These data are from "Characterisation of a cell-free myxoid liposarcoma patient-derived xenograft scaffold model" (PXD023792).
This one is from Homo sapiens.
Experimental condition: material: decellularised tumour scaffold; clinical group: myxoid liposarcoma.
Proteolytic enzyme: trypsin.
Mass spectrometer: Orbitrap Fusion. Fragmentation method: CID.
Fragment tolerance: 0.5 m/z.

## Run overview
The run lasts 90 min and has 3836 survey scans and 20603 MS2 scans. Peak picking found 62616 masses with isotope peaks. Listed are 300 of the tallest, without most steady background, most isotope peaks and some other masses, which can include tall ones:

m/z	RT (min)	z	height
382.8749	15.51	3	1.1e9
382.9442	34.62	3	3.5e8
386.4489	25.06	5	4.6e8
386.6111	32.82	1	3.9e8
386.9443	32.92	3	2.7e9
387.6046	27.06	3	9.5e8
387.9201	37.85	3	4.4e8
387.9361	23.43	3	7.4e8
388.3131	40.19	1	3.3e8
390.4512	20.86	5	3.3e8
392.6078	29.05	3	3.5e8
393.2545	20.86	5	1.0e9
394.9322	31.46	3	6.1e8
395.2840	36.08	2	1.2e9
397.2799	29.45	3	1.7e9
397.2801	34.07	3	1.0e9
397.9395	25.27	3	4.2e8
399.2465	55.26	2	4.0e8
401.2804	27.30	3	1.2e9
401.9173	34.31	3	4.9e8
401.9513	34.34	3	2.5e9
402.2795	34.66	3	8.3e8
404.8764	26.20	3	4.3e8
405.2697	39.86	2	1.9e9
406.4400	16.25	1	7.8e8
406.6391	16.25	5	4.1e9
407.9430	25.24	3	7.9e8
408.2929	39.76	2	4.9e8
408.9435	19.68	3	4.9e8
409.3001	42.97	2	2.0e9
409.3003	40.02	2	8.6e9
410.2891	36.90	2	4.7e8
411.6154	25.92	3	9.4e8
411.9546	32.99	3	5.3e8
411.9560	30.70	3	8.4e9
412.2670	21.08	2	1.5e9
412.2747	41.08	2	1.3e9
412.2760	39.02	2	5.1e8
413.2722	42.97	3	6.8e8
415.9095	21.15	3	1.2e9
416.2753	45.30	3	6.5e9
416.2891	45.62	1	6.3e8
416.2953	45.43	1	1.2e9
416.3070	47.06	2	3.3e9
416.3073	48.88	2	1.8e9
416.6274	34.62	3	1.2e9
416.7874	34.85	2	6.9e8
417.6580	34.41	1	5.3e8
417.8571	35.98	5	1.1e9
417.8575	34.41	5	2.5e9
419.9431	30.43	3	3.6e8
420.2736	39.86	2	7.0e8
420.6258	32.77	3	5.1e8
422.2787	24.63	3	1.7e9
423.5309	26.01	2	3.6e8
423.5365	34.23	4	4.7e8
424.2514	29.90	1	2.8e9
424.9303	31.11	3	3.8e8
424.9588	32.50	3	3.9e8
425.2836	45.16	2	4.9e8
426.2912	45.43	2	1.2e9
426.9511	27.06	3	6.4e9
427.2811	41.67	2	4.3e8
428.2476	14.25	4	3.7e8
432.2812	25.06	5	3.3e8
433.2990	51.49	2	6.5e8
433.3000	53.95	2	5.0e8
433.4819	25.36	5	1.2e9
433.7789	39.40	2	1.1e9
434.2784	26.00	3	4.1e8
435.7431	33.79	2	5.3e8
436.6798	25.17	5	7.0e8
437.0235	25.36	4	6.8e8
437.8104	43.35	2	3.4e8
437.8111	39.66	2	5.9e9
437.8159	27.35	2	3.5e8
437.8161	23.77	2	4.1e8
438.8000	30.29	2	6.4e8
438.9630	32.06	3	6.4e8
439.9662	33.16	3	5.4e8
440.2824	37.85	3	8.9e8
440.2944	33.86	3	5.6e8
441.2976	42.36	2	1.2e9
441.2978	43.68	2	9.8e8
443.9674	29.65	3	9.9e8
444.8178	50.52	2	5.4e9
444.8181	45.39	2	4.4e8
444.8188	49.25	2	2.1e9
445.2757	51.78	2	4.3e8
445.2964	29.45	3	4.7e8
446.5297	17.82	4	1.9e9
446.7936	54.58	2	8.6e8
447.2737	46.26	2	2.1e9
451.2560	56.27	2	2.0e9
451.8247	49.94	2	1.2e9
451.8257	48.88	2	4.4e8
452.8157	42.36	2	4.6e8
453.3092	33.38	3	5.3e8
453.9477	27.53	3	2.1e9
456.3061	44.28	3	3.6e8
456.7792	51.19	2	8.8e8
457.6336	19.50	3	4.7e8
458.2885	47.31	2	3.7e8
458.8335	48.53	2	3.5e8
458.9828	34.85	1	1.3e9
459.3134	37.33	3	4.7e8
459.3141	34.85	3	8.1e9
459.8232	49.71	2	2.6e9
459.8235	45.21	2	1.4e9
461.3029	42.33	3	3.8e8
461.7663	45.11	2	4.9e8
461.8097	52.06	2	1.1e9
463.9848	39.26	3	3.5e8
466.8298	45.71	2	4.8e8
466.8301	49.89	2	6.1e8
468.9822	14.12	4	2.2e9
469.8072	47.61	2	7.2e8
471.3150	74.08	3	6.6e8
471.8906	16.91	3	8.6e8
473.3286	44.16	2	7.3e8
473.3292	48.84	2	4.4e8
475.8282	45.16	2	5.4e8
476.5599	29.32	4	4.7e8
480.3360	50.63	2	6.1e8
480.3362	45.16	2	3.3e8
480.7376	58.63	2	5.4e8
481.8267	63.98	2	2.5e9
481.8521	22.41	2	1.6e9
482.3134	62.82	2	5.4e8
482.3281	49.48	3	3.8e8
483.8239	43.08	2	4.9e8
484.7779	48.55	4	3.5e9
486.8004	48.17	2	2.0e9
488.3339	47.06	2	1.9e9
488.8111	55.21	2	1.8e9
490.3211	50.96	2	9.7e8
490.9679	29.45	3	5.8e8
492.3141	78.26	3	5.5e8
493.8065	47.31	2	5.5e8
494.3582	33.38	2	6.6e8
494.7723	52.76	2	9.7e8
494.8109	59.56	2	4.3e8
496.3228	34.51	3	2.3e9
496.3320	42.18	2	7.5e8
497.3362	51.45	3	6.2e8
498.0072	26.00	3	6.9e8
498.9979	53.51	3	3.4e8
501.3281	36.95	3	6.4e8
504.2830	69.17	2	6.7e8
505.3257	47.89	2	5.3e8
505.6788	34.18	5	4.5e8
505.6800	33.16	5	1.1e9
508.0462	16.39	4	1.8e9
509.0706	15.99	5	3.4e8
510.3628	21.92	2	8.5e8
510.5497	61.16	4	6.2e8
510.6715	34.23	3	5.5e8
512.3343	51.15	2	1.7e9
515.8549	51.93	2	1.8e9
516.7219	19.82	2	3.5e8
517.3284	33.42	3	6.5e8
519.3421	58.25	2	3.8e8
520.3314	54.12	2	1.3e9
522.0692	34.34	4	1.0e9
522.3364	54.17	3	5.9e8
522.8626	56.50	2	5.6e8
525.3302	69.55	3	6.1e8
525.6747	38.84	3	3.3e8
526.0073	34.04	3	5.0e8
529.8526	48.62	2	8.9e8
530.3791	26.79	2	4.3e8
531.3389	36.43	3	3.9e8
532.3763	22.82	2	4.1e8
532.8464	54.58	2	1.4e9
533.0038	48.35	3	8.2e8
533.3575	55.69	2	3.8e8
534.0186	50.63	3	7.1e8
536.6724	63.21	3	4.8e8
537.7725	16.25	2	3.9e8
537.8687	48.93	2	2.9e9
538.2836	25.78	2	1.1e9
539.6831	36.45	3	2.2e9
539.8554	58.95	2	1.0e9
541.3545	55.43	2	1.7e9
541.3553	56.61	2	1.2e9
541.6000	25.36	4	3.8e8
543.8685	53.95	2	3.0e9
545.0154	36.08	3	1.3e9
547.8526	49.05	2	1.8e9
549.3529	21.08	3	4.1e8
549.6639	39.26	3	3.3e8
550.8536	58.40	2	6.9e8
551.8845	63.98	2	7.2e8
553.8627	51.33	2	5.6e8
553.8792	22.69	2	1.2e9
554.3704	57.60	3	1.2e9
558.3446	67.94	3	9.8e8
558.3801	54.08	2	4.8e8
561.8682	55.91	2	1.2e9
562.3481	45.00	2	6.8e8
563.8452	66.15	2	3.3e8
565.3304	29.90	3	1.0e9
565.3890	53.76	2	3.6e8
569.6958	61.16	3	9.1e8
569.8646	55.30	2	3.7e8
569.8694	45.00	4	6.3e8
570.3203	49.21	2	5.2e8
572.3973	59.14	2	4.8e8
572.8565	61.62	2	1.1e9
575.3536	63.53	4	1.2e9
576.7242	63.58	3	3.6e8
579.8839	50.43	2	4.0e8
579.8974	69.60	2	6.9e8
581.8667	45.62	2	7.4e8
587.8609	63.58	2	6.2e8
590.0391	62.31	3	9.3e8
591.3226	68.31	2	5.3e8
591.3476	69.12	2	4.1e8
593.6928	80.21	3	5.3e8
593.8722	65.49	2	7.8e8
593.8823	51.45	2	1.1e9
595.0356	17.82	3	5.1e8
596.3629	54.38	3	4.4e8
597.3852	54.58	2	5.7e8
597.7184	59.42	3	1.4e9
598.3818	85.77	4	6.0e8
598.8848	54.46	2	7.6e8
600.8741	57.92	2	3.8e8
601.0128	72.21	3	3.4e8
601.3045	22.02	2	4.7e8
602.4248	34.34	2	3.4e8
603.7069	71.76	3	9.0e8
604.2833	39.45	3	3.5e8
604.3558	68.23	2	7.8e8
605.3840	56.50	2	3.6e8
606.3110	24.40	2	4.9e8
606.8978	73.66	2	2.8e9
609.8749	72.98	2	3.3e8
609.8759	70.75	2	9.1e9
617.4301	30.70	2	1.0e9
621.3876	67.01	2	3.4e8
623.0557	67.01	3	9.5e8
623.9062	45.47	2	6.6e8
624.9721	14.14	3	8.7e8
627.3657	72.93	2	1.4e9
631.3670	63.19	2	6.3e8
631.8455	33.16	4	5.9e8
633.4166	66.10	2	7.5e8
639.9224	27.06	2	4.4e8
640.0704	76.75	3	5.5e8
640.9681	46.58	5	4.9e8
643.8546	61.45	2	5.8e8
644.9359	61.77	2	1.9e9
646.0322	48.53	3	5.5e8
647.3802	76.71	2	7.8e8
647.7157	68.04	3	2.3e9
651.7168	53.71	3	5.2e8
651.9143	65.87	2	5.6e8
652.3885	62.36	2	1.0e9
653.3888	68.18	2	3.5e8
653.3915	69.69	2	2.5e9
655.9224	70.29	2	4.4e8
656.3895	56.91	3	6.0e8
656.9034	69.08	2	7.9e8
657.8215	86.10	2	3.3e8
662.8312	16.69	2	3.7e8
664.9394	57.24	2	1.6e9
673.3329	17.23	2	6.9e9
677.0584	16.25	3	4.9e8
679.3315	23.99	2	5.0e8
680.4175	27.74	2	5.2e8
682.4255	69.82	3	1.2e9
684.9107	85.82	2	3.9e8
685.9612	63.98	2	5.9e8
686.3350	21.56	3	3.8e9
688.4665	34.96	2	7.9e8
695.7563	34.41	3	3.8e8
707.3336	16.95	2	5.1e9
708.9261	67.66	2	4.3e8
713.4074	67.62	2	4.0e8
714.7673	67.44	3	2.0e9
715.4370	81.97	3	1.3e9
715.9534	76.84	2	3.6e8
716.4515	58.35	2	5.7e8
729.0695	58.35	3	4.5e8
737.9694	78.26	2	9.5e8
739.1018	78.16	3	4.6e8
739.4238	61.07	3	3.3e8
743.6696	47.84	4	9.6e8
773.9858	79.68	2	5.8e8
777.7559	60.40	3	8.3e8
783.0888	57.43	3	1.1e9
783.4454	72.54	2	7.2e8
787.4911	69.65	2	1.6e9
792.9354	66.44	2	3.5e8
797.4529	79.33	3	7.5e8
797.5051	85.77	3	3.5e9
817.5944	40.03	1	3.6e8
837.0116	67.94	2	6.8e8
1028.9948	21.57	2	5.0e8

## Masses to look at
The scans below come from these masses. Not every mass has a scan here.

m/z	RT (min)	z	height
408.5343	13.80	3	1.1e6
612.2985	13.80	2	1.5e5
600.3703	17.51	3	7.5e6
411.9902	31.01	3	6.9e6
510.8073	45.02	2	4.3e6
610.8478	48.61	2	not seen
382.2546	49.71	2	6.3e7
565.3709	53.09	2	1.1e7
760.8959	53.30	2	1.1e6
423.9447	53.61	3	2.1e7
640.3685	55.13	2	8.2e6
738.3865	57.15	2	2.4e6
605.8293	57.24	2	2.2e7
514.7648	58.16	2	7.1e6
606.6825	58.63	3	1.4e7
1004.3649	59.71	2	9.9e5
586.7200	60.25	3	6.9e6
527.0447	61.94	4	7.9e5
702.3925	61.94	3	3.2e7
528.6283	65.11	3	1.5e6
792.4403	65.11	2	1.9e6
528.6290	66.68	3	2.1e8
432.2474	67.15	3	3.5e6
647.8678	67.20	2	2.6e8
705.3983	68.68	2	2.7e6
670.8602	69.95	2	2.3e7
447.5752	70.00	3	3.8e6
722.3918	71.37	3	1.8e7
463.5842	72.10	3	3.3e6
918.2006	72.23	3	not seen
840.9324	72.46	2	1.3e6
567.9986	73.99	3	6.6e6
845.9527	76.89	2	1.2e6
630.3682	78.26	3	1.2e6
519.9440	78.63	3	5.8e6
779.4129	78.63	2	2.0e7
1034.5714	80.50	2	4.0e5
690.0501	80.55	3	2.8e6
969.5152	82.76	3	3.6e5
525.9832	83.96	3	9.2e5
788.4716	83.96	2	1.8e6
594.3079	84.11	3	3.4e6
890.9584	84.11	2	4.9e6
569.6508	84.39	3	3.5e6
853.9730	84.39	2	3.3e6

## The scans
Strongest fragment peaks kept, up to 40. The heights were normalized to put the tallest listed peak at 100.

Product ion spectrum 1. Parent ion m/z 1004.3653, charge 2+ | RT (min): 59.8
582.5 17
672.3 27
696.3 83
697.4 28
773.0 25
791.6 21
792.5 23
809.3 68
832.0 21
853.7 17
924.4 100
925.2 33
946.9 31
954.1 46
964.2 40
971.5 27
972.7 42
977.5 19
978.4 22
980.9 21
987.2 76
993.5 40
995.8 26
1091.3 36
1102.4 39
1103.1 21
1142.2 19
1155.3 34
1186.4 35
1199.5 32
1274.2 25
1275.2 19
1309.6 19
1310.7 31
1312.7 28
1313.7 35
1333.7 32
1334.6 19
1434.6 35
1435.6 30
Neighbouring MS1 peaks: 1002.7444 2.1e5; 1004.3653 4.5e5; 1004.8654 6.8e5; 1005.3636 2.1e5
Sequences that fit:
- TNDDQTM[+15.9949]C[+45.9877]LDINEC[+45.9877]ER | confident, 99%
Assigned peaks:
y4+	582.5
y5+	696.3
y6+	809.3
y7+	924.4
y9+	1186.4
y10+	1333.7
y11+	1434.6
y15++	954.1
b8+	971.5
b10+	1199.5
b11+	1312.7
y12-H2O++	773.0
y5+ isotope	697.4
y10+ isotope	1334.6
y11+ isotope	1435.6

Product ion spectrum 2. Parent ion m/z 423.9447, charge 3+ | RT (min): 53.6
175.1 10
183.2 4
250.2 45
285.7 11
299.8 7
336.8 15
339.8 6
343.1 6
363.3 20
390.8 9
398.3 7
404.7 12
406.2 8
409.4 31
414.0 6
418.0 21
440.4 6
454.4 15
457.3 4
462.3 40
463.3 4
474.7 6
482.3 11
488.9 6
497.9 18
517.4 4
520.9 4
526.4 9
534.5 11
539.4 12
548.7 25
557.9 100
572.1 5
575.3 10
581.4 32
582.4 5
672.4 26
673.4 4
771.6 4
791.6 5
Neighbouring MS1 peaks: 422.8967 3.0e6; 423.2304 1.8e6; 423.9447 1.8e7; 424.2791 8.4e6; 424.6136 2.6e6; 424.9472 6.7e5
Sequences that fit:
- [+229.1629]-LRVPLVSTR | confident, 99%
Assigned peaks:
y1+	175.1
y3+	363.3
y4+	462.3
y5+	575.3
y6+	672.4
y6++	336.8
y7+	771.6
b2++	250.2
b3++	299.8
b5++	404.7
b6++	454.4
b7++	497.9
b8++	548.7
b2-NH3+	482.3
b3-NH3+	581.4
b5-NH3+	791.6
b7-H2O++	488.9
b8-H2O++	539.4
precursor-H2O+++	418.0
y4+ isotope	463.3
b3-NH3+ isotope	582.4
y6+ isotope	673.4

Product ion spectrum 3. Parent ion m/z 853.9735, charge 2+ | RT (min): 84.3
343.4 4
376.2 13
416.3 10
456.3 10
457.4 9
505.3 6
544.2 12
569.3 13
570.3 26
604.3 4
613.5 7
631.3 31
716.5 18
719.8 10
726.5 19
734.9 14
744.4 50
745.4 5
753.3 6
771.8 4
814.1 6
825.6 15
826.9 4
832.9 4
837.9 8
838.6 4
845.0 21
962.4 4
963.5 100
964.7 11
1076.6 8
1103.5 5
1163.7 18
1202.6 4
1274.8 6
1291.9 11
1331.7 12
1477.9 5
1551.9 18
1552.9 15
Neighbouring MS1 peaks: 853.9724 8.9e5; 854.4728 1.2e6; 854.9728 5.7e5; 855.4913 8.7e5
Sequences that fit:
- [+229.1629]-WQSIPLC[+45.9877]VEK[+229.1629] | confident, 99%
Assigned peaks:
y1+	376.2
y2+	505.3
y3+	604.3
y4+	753.3
y6+	963.5
y7+	1076.6
y8+	1163.7
y9+	1291.9
b1+	416.3
b2+	544.2
b3+	631.3
b4+	744.4
b7+	1103.5
b8+	1202.6
b9+	1331.7
y9-NH3+	1274.8
b3-H2O+	613.5
b4-H2O+	726.5
a4+	716.5
precursor-H2O++	845.0
b4+ isotope	745.4
y6+ isotope	964.7

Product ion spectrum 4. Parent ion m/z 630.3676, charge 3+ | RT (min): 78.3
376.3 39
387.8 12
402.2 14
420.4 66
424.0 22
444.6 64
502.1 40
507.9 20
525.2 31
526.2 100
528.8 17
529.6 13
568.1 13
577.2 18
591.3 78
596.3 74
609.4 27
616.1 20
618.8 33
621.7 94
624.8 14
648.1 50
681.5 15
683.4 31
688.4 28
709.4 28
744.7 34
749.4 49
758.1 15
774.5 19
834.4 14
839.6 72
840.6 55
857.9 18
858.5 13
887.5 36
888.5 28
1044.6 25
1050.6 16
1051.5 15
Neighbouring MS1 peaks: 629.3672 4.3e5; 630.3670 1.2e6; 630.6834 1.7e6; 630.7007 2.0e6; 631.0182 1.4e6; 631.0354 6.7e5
Sequences that fit:
- [+229.1629]-GVLM[+15.9949]AGLYPNLIQVR | fairly confident, 90%
Assigned peaks:
y3+	402.2
y7+	839.6
y7++	420.4
y8++	502.1
b6+	774.5
b7+	887.5
b7++	444.6
b8+	1050.6
b8++	526.2
b11++	688.4
b12++	744.7
b14++	857.9
precursor-H2O+++	624.8

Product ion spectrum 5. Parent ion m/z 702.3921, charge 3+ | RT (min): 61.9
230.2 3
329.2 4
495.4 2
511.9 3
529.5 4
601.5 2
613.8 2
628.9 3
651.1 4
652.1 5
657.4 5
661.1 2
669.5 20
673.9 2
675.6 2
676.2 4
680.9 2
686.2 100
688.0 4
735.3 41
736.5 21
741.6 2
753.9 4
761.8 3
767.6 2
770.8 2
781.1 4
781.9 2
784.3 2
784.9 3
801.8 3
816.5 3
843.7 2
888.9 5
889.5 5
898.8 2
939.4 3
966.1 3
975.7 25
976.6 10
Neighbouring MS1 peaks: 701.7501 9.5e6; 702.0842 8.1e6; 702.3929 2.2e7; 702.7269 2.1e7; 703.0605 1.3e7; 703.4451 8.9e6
Sequences that fit:
- [+229.1629]-VTVAGLAGK[+229.1629]DPVQC[+45.9877]SR | confident, 98%
Assigned peaks:
y6+	735.3
b1+	329.2
b3+	529.5
b5+	657.4
b10++	686.2
b12++	784.3
b15++	966.1
y6+ isotope	736.5

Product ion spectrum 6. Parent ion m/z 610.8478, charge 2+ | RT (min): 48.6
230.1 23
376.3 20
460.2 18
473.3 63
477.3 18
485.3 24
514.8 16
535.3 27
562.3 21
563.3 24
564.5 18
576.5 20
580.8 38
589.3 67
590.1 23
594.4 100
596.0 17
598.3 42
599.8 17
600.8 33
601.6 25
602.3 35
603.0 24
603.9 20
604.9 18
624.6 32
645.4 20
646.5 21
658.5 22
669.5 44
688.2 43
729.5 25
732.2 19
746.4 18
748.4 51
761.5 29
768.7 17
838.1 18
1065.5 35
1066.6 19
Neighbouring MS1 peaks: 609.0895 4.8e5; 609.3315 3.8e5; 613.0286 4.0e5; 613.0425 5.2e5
Sequences that fit:
- [+229.1629]-C[+45.9877]LAGQPK[+229.1629] | confident, 99%
Assigned peaks:
y1+	376.3
y2+	473.3
y4+	658.5
y5+	729.5
b3+	563.3
b5+	748.4
a3+	535.3

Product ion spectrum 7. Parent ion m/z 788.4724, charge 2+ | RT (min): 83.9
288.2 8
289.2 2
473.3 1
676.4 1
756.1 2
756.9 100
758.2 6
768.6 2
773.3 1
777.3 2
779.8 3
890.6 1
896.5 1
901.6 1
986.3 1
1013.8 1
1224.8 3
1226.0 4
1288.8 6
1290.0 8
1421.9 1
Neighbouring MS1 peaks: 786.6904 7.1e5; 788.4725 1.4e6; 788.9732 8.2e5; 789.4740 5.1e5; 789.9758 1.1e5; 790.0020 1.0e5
Sequences that fit:
- [+229.1629]-SM[+15.9949]VLTLGLIDLR | fairly confident, 90%
Assigned peaks:
y2+	288.2
b4+	676.4
b6+	890.6
b10+	1288.8

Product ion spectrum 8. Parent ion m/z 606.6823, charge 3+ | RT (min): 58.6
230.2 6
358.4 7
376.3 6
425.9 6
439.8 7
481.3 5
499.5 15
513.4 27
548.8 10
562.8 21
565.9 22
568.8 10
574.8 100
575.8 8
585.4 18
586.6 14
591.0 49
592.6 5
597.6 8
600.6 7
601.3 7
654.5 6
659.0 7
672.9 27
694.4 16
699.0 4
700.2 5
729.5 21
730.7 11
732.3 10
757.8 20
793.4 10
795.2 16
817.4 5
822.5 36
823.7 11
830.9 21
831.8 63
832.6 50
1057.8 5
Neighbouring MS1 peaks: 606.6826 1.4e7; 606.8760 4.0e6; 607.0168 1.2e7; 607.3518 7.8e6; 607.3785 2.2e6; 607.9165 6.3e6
Sequences that fit:
- [+229.1629]-QK[+229.1629]YFVGYLGER | confident, 99%
Assigned peaks:
y6+	694.4
y7+	793.4
y10++	730.7
b3++	439.8
b4++	513.4
b5++	562.8
b6++	591.0
b7++	672.9
b8++	729.5
b9++	757.8
b10++	822.5

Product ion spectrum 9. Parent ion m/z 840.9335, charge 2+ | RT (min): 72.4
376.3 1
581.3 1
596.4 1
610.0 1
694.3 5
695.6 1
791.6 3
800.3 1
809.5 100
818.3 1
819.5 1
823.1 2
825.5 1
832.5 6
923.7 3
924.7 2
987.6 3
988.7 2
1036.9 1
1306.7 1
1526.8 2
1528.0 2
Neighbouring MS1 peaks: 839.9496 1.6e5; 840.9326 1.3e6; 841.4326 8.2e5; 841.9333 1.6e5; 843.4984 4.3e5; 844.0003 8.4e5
Sequences that fit:
- [+229.1629]-TTC[+45.9877]LPM[+15.9949]FGYK[+229.1629] | fairly confident, 90%
Assigned peaks:
y1+	376.3
y3+	596.4
y6+	987.6
b3+	581.3
b4+	694.3
y6+ isotope	988.7

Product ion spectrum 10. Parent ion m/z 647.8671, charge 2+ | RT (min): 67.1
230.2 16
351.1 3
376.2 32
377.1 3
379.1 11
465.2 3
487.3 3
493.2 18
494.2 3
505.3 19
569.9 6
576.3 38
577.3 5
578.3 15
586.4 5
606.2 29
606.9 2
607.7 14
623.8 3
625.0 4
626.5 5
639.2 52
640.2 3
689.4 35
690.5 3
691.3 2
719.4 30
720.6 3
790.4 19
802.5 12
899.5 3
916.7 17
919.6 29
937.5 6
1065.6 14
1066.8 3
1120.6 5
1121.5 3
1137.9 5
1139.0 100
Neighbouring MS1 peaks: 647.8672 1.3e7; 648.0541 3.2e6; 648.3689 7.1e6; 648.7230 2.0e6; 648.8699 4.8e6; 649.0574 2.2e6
Sequences that fit:
- [+229.1629]-C[+45.9877]NLLAEK[+229.1629] | confident, 99%
Assigned peaks:
y1+	376.2
y2+	505.3
y3+	576.3
y4+	689.4
y5+	802.5
y6+	916.7
b1+	379.1
b2+	493.2
b3+	606.2
b4+	719.4
b5+	790.4
b6+	919.6
y2-H2O+	487.3
y6-NH3+	899.5
a1+	351.1
a2+	465.2
a3+	578.3
precursor-H2O++	639.2
y1+ isotope	377.1
b2+ isotope	494.2
y3+ isotope	577.3
y4+ isotope	690.5
b4+ isotope	720.6

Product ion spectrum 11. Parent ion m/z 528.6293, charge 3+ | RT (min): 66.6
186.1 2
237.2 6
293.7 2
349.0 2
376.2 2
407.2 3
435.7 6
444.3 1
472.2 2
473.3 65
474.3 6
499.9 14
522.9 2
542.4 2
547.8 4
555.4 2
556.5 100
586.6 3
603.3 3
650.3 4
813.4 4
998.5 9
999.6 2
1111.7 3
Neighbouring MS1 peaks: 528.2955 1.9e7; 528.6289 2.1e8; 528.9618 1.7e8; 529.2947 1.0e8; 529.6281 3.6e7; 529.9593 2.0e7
Sequences that fit:
- [+229.1629]-ASC[+45.9877]LYGQLPK[+229.1629] | confident, 99%
Assigned peaks:
y1+	376.2
y2+	473.3
y2++	237.2
y3+	586.6
y3++	293.7
b4+	650.3
b5+	813.4
b5++	407.2
b6++	435.7
b7+	998.5
b7++	499.9
b8+	1111.7
b8++	556.5
precursor-H2O+++	522.9
y2+ isotope	474.3
b7+ isotope	999.6

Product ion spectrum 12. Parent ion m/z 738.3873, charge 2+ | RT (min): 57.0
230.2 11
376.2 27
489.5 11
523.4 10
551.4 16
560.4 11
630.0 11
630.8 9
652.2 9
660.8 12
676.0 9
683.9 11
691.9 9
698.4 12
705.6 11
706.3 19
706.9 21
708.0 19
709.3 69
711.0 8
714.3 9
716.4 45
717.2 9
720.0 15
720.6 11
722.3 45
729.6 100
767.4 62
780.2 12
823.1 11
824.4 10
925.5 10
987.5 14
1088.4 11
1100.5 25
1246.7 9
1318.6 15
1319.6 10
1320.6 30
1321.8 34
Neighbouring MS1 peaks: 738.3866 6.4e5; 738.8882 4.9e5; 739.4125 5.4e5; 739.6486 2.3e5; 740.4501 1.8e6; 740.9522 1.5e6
Sequences that fit:
- [+229.1629]-GTYTDC[+45.9877]AIK[+229.1629] | confident, 99%
Assigned peaks:
y1+	376.2
y2+	489.5
y3+	560.4
y4+	709.3
y5+	824.4
y6+	925.5
y7+	1088.4
b3+	551.4
b4+	652.2
b5+	767.4
b7+	987.5
b8+	1100.5
a3+	523.4
precursor-H2O++	729.6

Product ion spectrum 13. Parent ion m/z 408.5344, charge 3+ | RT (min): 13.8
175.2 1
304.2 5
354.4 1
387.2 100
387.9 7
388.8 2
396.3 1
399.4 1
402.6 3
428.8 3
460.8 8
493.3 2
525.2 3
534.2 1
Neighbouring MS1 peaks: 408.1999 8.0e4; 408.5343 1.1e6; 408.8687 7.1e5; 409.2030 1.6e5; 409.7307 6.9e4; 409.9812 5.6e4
Sequences that fit:
- [+229.1629]-RM[+15.9949]EEEER | fairly confident, 90%
Assigned peaks:
y2+	304.2
b5++	460.8
b6++	525.2
b4-H2O++	387.2
precursor-H2O+++	402.6

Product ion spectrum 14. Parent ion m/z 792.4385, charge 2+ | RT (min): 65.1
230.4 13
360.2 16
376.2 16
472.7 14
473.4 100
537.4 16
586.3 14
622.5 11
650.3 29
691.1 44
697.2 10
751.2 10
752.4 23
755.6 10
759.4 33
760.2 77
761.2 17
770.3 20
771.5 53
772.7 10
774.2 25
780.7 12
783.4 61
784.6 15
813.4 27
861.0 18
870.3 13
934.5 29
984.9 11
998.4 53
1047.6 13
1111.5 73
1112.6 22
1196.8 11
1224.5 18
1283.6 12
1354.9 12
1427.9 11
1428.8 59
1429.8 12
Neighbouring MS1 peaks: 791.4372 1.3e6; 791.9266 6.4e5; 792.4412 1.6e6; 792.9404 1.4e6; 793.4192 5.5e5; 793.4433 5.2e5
The same neutral mass as scan 11, at another charge, but 2 min earlier. The peaks in common include scan 11's b4+, b5+, b7+, b8+, y1+, y2+ and y3+.
Sequences that fit:
- [+229.1629]-ASC[+45.9877]LYGQLPK[+229.1629] | confident, 99%
Assigned peaks:
y1+	376.2
y2+	473.4
y3+	586.3
y5+	771.5
y6+	934.5
y7+	1047.6
y9+	1283.6
b3+	537.4
b4+	650.3
b5+	813.4
b6+	870.3
b7+	998.4
b8+	1111.5
a2+	360.2
precursor-H2O++	783.4
b8+ isotope	1112.6

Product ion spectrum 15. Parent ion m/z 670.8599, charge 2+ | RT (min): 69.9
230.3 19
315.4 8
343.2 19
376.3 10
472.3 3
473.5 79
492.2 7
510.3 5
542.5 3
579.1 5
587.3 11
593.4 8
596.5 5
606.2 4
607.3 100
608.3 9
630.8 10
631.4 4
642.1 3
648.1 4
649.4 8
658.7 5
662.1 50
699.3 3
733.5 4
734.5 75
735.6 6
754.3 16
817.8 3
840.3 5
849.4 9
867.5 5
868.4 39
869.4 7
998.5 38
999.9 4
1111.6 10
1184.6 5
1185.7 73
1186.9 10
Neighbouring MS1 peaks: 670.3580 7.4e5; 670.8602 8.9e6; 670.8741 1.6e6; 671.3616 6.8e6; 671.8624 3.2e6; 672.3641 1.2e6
Sequences that fit:
- [+229.1629]-LC[+45.9877]DFNPK[+229.1629] | confident, 99%
Assigned peaks:
y1+	376.3
y2+	473.5
y3+	587.3
y4+	734.5
y5+	849.4
y6+	998.5
b1+	343.2
b2+	492.2
b3+	607.3
b4+	754.3
b5+	868.4
a1+	315.4
precursor-H2O++	662.1
b3+ isotope	608.3
y4+ isotope	735.6
b5+ isotope	869.4

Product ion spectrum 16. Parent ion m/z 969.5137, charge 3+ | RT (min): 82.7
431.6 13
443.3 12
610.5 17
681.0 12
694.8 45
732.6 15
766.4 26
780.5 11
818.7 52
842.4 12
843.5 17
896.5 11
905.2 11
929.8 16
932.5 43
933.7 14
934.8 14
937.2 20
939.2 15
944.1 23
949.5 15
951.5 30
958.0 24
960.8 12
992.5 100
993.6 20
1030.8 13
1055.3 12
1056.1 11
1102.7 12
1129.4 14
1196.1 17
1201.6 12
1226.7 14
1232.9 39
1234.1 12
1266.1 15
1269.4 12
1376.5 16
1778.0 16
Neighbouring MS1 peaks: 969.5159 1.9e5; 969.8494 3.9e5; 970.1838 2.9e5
Sequences that fit:
- [+229.1629]-NVPILYTASQAC[+45.9877]LQHPDVAAYK[+229.1629] | fairly confident, 90%
Assigned peaks:
y3+	610.5
y5+	780.5
y7+	992.5
y8+	1129.4
y15++	939.2
y20++	1232.9
b2+	443.3
b5+	766.4
b6+	929.8
b7+	1030.8
b11++	694.8
b14+	1778.0
b15++	958.0
b21++	1266.1
b17-H2O++	1055.3
b15-NH3++ or b15-H2O++	949.5
y7+ isotope	993.6

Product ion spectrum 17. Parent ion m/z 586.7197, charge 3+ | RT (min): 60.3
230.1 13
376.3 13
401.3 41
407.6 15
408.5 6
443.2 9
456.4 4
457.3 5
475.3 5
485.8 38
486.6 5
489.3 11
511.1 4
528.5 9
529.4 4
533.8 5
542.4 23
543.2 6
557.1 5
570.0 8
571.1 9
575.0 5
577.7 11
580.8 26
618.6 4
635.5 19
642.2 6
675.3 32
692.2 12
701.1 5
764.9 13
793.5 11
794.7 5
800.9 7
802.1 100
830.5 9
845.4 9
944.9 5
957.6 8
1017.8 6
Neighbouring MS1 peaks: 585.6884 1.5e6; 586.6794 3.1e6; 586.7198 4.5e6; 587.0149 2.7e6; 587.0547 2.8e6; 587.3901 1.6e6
Sequences that fit:
- [+229.1629]-K[+229.1629]INVGIGEIK[+229.1629] | confident, 99%
Assigned peaks:
y1+	376.3
y2+	489.3
y4+	675.3
y6+	845.4
b3++	407.6
b4++	457.3
b5++	485.8
b6++	542.4
b7++	571.1
b8++	635.5
b9++	692.2
y9-H2O++ or y9-NH3++	577.7
precursor-H2O+++	580.8

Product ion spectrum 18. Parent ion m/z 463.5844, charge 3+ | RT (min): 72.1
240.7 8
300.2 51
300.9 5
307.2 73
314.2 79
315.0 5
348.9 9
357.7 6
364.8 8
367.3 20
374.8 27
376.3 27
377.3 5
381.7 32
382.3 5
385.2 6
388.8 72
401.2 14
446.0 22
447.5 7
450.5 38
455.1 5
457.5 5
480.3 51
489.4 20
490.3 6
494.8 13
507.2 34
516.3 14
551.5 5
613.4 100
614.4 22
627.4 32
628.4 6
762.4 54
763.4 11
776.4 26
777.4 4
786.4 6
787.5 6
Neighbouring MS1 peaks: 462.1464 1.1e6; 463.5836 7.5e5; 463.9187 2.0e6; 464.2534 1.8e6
Sequences that fit:
- [+229.1629]-HLFC[+45.9877]PDLLR | confident, 99%
Assigned peaks:
y3+	401.2
y4+	516.3
y5+	613.4
y5++	307.2
y6+	762.4
y6++	381.7
b1+	367.3
b2+	480.3
b2++	240.7
b3+	627.4
b3++	314.2
b4+	776.4
b4++	388.8
b6++	494.8
b7++	551.5
y5+ isotope	614.4
b3+ isotope	628.4
y6+ isotope	763.4
b4+ isotope	777.4

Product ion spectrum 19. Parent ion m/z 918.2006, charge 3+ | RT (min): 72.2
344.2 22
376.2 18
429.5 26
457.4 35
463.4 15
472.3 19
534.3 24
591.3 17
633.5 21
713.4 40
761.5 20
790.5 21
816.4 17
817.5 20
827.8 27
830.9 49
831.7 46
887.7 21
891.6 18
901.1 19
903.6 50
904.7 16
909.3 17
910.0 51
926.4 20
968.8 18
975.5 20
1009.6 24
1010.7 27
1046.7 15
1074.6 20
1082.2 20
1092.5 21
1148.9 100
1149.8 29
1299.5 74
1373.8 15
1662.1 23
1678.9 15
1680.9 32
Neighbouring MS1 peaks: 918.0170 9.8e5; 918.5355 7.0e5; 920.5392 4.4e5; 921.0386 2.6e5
Sequences that fit:
- [+229.1629]-NLPYVYIPSK[+229.1629]TDLGAAAGSK[+229.1629] | confident, 99%
Assigned peaks:
y1+	376.2
y2+	463.4
y4+	591.3
y7+	790.5
y8+	903.6
y13++	830.9
y14++	887.7
y15++	968.8
y18++	1148.9
b1+	344.2
b2+	457.4
b5+	816.4
b7+	1092.5
b10++	817.5
b14++	1010.7
y16-H2O++	1009.6
b7-H2O+	1074.6
y8+ isotope	904.7

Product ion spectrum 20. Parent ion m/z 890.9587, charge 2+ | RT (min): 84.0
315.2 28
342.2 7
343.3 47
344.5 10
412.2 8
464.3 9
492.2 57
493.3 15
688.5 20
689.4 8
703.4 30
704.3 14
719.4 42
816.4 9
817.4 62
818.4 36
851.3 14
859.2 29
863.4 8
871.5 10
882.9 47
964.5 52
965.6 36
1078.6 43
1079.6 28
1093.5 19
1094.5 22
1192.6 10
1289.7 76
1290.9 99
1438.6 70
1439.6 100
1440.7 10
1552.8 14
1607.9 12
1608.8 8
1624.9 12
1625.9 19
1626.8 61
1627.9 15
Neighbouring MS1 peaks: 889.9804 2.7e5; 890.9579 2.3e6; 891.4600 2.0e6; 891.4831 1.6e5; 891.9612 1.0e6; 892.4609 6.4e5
Sequences that fit:
- [+229.1629]-IC[+45.9877]PVEFNPNFVAR | confident, 99%
Assigned peaks:
y6+	703.4
y8+	964.5
y9+	1093.5
y10+	1192.6
y11+	1289.7
y12+	1438.6
b1+	343.3
b4+	688.5
b7+	1078.6
a1+	315.2
a2+	464.3
b2+ or y4+	492.2
y7+ or b5+	817.4
precursor-NH3++	882.9
b4+ isotope	689.4
y6+ isotope	704.3
y8+ isotope	965.6
b7+ isotope	1079.6

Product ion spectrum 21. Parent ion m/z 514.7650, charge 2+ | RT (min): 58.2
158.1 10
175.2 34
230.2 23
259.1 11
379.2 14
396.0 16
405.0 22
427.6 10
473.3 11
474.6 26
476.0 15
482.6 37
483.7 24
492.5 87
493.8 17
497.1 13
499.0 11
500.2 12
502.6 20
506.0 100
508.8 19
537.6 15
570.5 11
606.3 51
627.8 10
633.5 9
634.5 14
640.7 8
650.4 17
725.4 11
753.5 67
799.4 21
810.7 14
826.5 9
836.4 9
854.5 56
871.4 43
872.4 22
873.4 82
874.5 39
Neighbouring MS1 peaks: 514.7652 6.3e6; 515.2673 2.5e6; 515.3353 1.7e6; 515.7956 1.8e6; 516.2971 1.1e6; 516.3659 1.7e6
Sequences that fit: unassigned

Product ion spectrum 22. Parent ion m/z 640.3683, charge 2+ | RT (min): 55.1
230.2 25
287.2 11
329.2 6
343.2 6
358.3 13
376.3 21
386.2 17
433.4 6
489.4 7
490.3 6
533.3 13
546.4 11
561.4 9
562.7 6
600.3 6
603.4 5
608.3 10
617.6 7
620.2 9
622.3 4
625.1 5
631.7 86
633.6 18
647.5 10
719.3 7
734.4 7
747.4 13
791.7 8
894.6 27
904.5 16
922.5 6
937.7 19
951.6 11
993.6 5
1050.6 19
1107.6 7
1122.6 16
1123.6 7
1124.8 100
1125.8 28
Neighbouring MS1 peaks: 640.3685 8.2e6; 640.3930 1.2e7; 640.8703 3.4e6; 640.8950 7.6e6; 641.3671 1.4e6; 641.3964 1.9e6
Sequences that fit:
- [+229.1629]-IC[+45.9877]QVQGK[+229.1629] | fairly confident, 95%
Assigned peaks:
y1+	376.3
y2+	433.4
y3+	561.4
y6+	937.7
b1+	343.2
b4+	719.3
b6+	904.5
y1-H2O+	358.3
b3-NH3+	603.4
precursor-H2O++	631.7

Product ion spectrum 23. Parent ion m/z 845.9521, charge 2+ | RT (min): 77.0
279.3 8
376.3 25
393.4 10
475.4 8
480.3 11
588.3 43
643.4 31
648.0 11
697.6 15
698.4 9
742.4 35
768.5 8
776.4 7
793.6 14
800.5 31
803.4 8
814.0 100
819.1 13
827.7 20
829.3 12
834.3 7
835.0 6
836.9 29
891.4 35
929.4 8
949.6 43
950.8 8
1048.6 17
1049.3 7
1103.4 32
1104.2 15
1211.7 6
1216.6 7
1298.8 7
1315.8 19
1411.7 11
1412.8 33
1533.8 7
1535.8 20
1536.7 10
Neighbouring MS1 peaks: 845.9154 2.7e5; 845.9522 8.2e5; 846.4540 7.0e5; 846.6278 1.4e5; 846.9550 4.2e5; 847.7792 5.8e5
Sequences that fit:
- [+229.1629]-YSYVC[+45.9877]PDLVK[+229.1629] | confident, 99%
Assigned peaks:
y1+	376.3
y3+	588.3
y5+	800.5
y6+	949.6
y7+	1048.6
y8+	1211.7
y9+	1298.8
b1+	393.4
b2+	480.3
b3+	643.4
b4+	742.4
b5+	891.4
b7+	1103.4
b8+	1216.6
b9+	1315.8
y2+ or y6++	475.4
precursor-H2O++	836.9
b7+ isotope	1104.2

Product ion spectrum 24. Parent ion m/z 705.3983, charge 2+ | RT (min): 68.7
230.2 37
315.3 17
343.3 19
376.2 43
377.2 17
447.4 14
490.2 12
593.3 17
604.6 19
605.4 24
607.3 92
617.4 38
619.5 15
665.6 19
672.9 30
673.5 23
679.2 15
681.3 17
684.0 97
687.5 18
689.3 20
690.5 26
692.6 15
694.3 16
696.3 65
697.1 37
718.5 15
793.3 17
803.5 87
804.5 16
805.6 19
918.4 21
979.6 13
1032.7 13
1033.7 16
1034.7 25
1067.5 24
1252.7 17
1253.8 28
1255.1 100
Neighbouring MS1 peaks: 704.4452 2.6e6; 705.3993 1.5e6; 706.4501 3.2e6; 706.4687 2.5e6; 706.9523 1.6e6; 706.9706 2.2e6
Sequences that fit:
- [+229.1629]-IC[+45.9877]DSVGLAK[+229.1629] | confident, 99%
Assigned peaks:
y1+	376.2
y2+	447.4
y4+	617.4
y6+	803.5
y7+	918.4
y8+	1067.5
b1+	343.3
b3+	607.3
b4+	694.3
b5+	793.3
a1+	315.3
precursor-H2O++	696.3
y6+ isotope	804.5

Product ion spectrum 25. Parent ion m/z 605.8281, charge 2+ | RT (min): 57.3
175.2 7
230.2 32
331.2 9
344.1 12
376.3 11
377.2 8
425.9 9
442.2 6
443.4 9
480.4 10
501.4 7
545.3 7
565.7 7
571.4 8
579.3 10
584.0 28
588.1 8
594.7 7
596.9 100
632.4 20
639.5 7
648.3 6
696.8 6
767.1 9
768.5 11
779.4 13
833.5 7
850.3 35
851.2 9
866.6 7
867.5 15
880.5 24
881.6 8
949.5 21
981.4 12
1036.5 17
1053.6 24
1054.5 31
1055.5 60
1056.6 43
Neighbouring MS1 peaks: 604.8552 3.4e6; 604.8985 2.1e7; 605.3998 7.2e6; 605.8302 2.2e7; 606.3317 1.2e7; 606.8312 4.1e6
Sequences that fit:
- [+229.1629]-TC[+45.9877]VSLAVSR | confident, 99%
Assigned peaks:
y1+	175.2
y5+	545.3
y6+	632.4
y8+	880.5
b1+	331.2
b2+	480.4
b3+	579.3
b5+	779.4
b6+	850.3
b7+	949.5
b8+	1036.5
y3-NH3+	344.1
b4-H2O+	648.3
precursor-H2O++	596.9
b6+ isotope	851.2
y8+ isotope	881.6

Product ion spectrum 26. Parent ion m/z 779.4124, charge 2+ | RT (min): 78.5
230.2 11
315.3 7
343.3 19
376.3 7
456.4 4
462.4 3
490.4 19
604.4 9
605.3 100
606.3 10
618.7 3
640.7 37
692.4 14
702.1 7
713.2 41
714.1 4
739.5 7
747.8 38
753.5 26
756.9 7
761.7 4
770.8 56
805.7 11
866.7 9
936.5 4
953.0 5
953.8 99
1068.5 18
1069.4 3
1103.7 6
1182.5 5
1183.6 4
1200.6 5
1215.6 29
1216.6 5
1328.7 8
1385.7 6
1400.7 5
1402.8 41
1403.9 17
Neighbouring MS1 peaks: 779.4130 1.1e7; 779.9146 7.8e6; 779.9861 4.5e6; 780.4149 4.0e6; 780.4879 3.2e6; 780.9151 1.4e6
Sequences that fit:
- [+229.1629]-LFDSIC[+45.9877]NNK[+229.1629] | confident, 99%
Assigned peaks:
y1+	376.3
y3+	604.4
y4+	753.5
y6+	953.8
y8+	1215.6
b1+	343.3
b3+	605.3
b4+	692.4
b8+	1182.5
a1+	315.3
a2+	462.4
y2+ or b2+	490.4
y7+ or b7+	1068.5
precursor-H2O++	770.8
b3+ isotope	606.3
b8+ isotope	1183.6
y8+ isotope	1216.6

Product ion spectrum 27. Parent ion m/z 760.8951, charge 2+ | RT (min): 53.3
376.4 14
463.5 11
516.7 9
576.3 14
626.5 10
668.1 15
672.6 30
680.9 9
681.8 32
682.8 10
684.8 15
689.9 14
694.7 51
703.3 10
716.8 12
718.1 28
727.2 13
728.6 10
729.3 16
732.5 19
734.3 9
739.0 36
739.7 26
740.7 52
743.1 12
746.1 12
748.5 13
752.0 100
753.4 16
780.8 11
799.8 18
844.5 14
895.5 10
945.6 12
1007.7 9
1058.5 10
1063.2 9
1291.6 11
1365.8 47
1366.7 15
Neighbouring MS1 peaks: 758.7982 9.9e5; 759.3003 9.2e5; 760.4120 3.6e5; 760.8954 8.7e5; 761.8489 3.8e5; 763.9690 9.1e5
Sequences that fit:
- [+229.1629]-STC[+45.9877]TINYSK[+229.1629] | confident, 98%
Assigned peaks:
y1+	376.4
y2+	463.5
y3+	626.5
y4+	740.7
b6+	895.5
b7+	1058.5
a5+	753.4
precursor-H2O++	752.0

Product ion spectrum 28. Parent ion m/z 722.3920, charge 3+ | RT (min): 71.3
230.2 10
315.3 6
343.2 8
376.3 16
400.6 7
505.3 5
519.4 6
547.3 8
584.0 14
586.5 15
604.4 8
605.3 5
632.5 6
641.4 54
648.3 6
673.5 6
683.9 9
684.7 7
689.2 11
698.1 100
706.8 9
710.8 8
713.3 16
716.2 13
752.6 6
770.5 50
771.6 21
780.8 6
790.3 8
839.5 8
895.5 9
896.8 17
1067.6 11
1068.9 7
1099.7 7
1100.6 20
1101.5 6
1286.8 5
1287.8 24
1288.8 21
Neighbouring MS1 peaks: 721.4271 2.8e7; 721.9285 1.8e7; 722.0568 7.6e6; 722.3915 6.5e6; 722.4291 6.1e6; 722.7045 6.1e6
Sequences that fit:
- [+229.1629]-FTC[+45.9877]TVTHTDLPSPLK[+229.1629] isolated at M+1 | confident, 99%
Assigned peaks:
y1+	376.3
y3+	586.5
y4+	673.5
y5+	770.5
y8+	1099.7
b8++	584.0
b9++	641.4
b10++	698.1
b12++	790.3
y5-H2O+	752.6
b9-H2O++	632.5
b12-H2O++	780.8
b10-H2O++ or b10-NH3++	689.2
precursor-H2O+++	716.2
y5+ isotope	771.6

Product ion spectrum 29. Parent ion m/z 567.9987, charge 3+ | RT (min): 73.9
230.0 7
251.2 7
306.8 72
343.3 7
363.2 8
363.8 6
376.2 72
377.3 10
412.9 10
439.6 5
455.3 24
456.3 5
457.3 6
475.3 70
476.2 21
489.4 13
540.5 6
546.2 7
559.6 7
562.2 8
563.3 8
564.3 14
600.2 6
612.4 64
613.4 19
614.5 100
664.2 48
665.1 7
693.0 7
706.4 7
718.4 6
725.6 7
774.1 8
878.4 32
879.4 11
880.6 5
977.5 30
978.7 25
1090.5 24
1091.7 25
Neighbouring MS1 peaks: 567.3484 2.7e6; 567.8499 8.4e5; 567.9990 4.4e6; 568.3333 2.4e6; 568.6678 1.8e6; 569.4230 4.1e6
Sequences that fit:
- [+229.1629]-ILSC[+45.9877]GEVIHVK[+229.1629] | confident, 99%
Assigned peaks:
y1+	376.2
y2+	475.3
y3+	612.4
y3++	306.8
y4+	725.6
y4++	363.2
y5++	412.9
b1+	343.3
b6+	878.4
b7+	977.5
b7++	489.4
b8+	1090.5
b9++	614.5
b10++	664.2
y2-H2O+	457.3
precursor-H2O+++	562.2
y1+ isotope	377.3
y2+ isotope	476.2
y3+ isotope	613.4
b6+ isotope	879.4

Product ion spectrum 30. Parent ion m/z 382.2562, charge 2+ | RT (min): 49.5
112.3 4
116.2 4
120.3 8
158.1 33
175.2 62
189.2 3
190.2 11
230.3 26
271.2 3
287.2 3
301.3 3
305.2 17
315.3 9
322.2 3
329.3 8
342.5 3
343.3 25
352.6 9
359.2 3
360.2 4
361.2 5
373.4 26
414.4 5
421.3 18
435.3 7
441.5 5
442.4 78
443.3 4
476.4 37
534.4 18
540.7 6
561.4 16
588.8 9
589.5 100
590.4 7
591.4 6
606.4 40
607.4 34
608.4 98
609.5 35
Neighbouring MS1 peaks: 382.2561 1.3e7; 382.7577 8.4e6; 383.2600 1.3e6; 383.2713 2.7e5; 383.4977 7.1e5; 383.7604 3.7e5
Sequences that fit: not identified

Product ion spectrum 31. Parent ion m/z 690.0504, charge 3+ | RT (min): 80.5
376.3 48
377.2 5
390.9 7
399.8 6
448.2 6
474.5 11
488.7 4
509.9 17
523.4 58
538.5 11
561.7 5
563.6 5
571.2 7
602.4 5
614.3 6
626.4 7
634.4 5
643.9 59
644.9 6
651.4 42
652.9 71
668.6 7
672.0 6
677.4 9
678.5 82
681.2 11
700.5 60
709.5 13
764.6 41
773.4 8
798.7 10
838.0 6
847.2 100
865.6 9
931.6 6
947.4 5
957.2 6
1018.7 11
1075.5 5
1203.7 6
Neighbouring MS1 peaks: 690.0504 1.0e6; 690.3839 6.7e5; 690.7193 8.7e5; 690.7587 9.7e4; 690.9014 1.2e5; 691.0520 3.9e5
Sequences that fit:
- [+229.1629]-LSPVTAC[+45.9877]AGQTLQFK[+229.1629] | confident, 99%
Assigned peaks:
y1+	376.3
y2+	523.4
y3+	651.4
y5+	865.6
b4+	626.4
b6+	798.7
b7++	474.5
b8+	1018.7
b8++	509.9
b9+	1075.5
b9++	538.5
b10+	1203.7
b10++	602.4
b11++	652.9
b13++	773.4
b14++	847.2
y3-NH3+	634.4
b11-H2O++	643.9
b12-H2O++	700.5
b14-H2O++	838.0
b12++ or b5-H2O+	709.5
y4+ or b13-H2O++	764.6
y1+ isotope	377.2

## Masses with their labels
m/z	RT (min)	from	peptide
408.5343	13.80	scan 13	[+229.1629]-RM[+15.9949]EEEER
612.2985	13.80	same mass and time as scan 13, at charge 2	[+229.1629]-RM[+15.9949]EEEER
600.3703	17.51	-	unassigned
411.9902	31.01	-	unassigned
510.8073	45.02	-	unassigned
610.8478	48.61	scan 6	[+229.1629]-C[+45.9877]LAGQPK[+229.1629]
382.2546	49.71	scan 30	unassigned
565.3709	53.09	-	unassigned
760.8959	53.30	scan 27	[+229.1629]-STC[+45.9877]TINYSK[+229.1629]
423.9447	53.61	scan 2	[+229.1629]-LRVPLVSTR
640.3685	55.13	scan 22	[+229.1629]-IC[+45.9877]QVQGK[+229.1629]
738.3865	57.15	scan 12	[+229.1629]-GTYTDC[+45.9877]AIK[+229.1629]
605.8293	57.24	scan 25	[+229.1629]-TC[+45.9877]VSLAVSR
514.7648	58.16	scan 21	unassigned
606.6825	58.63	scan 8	[+229.1629]-QK[+229.1629]YFVGYLGER
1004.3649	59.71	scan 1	TNDDQTM[+15.9949]C[+45.9877]LDINEC[+45.9877]ER
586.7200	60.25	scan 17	[+229.1629]-K[+229.1629]INVGIGEIK[+229.1629]
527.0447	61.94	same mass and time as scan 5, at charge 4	[+229.1629]-VTVAGLAGK[+229.1629]DPVQC[+45.9877]SR
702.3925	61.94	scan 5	[+229.1629]-VTVAGLAGK[+229.1629]DPVQC[+45.9877]SR
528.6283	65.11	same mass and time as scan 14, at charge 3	[+229.1629]-ASC[+45.9877]LYGQLPK[+229.1629]
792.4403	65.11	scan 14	[+229.1629]-ASC[+45.9877]LYGQLPK[+229.1629]
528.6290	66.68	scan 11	[+229.1629]-ASC[+45.9877]LYGQLPK[+229.1629]
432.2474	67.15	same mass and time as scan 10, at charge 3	[+229.1629]-C[+45.9877]NLLAEK[+229.1629]
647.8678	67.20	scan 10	[+229.1629]-C[+45.9877]NLLAEK[+229.1629]
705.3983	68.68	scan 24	[+229.1629]-IC[+45.9877]DSVGLAK[+229.1629]
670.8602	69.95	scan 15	[+229.1629]-LC[+45.9877]DFNPK[+229.1629]
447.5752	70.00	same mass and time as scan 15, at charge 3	[+229.1629]-LC[+45.9877]DFNPK[+229.1629]
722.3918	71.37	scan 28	[+229.1629]-FTC[+45.9877]TVTHTDLPSPLK[+229.1629] isolated at M+1
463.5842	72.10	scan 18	[+229.1629]-HLFC[+45.9877]PDLLR
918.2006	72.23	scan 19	[+229.1629]-NLPYVYIPSK[+229.1629]TDLGAAAGSK[+229.1629]
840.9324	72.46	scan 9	[+229.1629]-TTC[+45.9877]LPM[+15.9949]FGYK[+229.1629]
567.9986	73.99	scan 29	[+229.1629]-ILSC[+45.9877]GEVIHVK[+229.1629]
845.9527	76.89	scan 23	[+229.1629]-YSYVC[+45.9877]PDLVK[+229.1629]
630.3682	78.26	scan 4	[+229.1629]-GVLM[+15.9949]AGLYPNLIQVR
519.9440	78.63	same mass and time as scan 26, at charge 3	[+229.1629]-LFDSIC[+45.9877]NNK[+229.1629]
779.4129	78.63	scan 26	[+229.1629]-LFDSIC[+45.9877]NNK[+229.1629]
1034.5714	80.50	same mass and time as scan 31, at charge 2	[+229.1629]-LSPVTAC[+45.9877]AGQTLQFK[+229.1629]
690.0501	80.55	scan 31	[+229.1629]-LSPVTAC[+45.9877]AGQTLQFK[+229.1629]
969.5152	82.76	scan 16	[+229.1629]-NVPILYTASQAC[+45.9877]LQHPDVAAYK[+229.1629]
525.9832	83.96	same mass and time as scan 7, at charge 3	[+229.1629]-SM[+15.9949]VLTLGLIDLR
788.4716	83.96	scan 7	[+229.1629]-SM[+15.9949]VLTLGLIDLR
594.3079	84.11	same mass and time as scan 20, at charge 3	[+229.1629]-IC[+45.9877]PVEFNPNFVAR
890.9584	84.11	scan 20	[+229.1629]-IC[+45.9877]PVEFNPNFVAR
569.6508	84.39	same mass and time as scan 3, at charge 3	[+229.1629]-WQSIPLC[+45.9877]VEK[+229.1629]
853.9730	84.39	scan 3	[+229.1629]-WQSIPLC[+45.9877]VEK[+229.1629]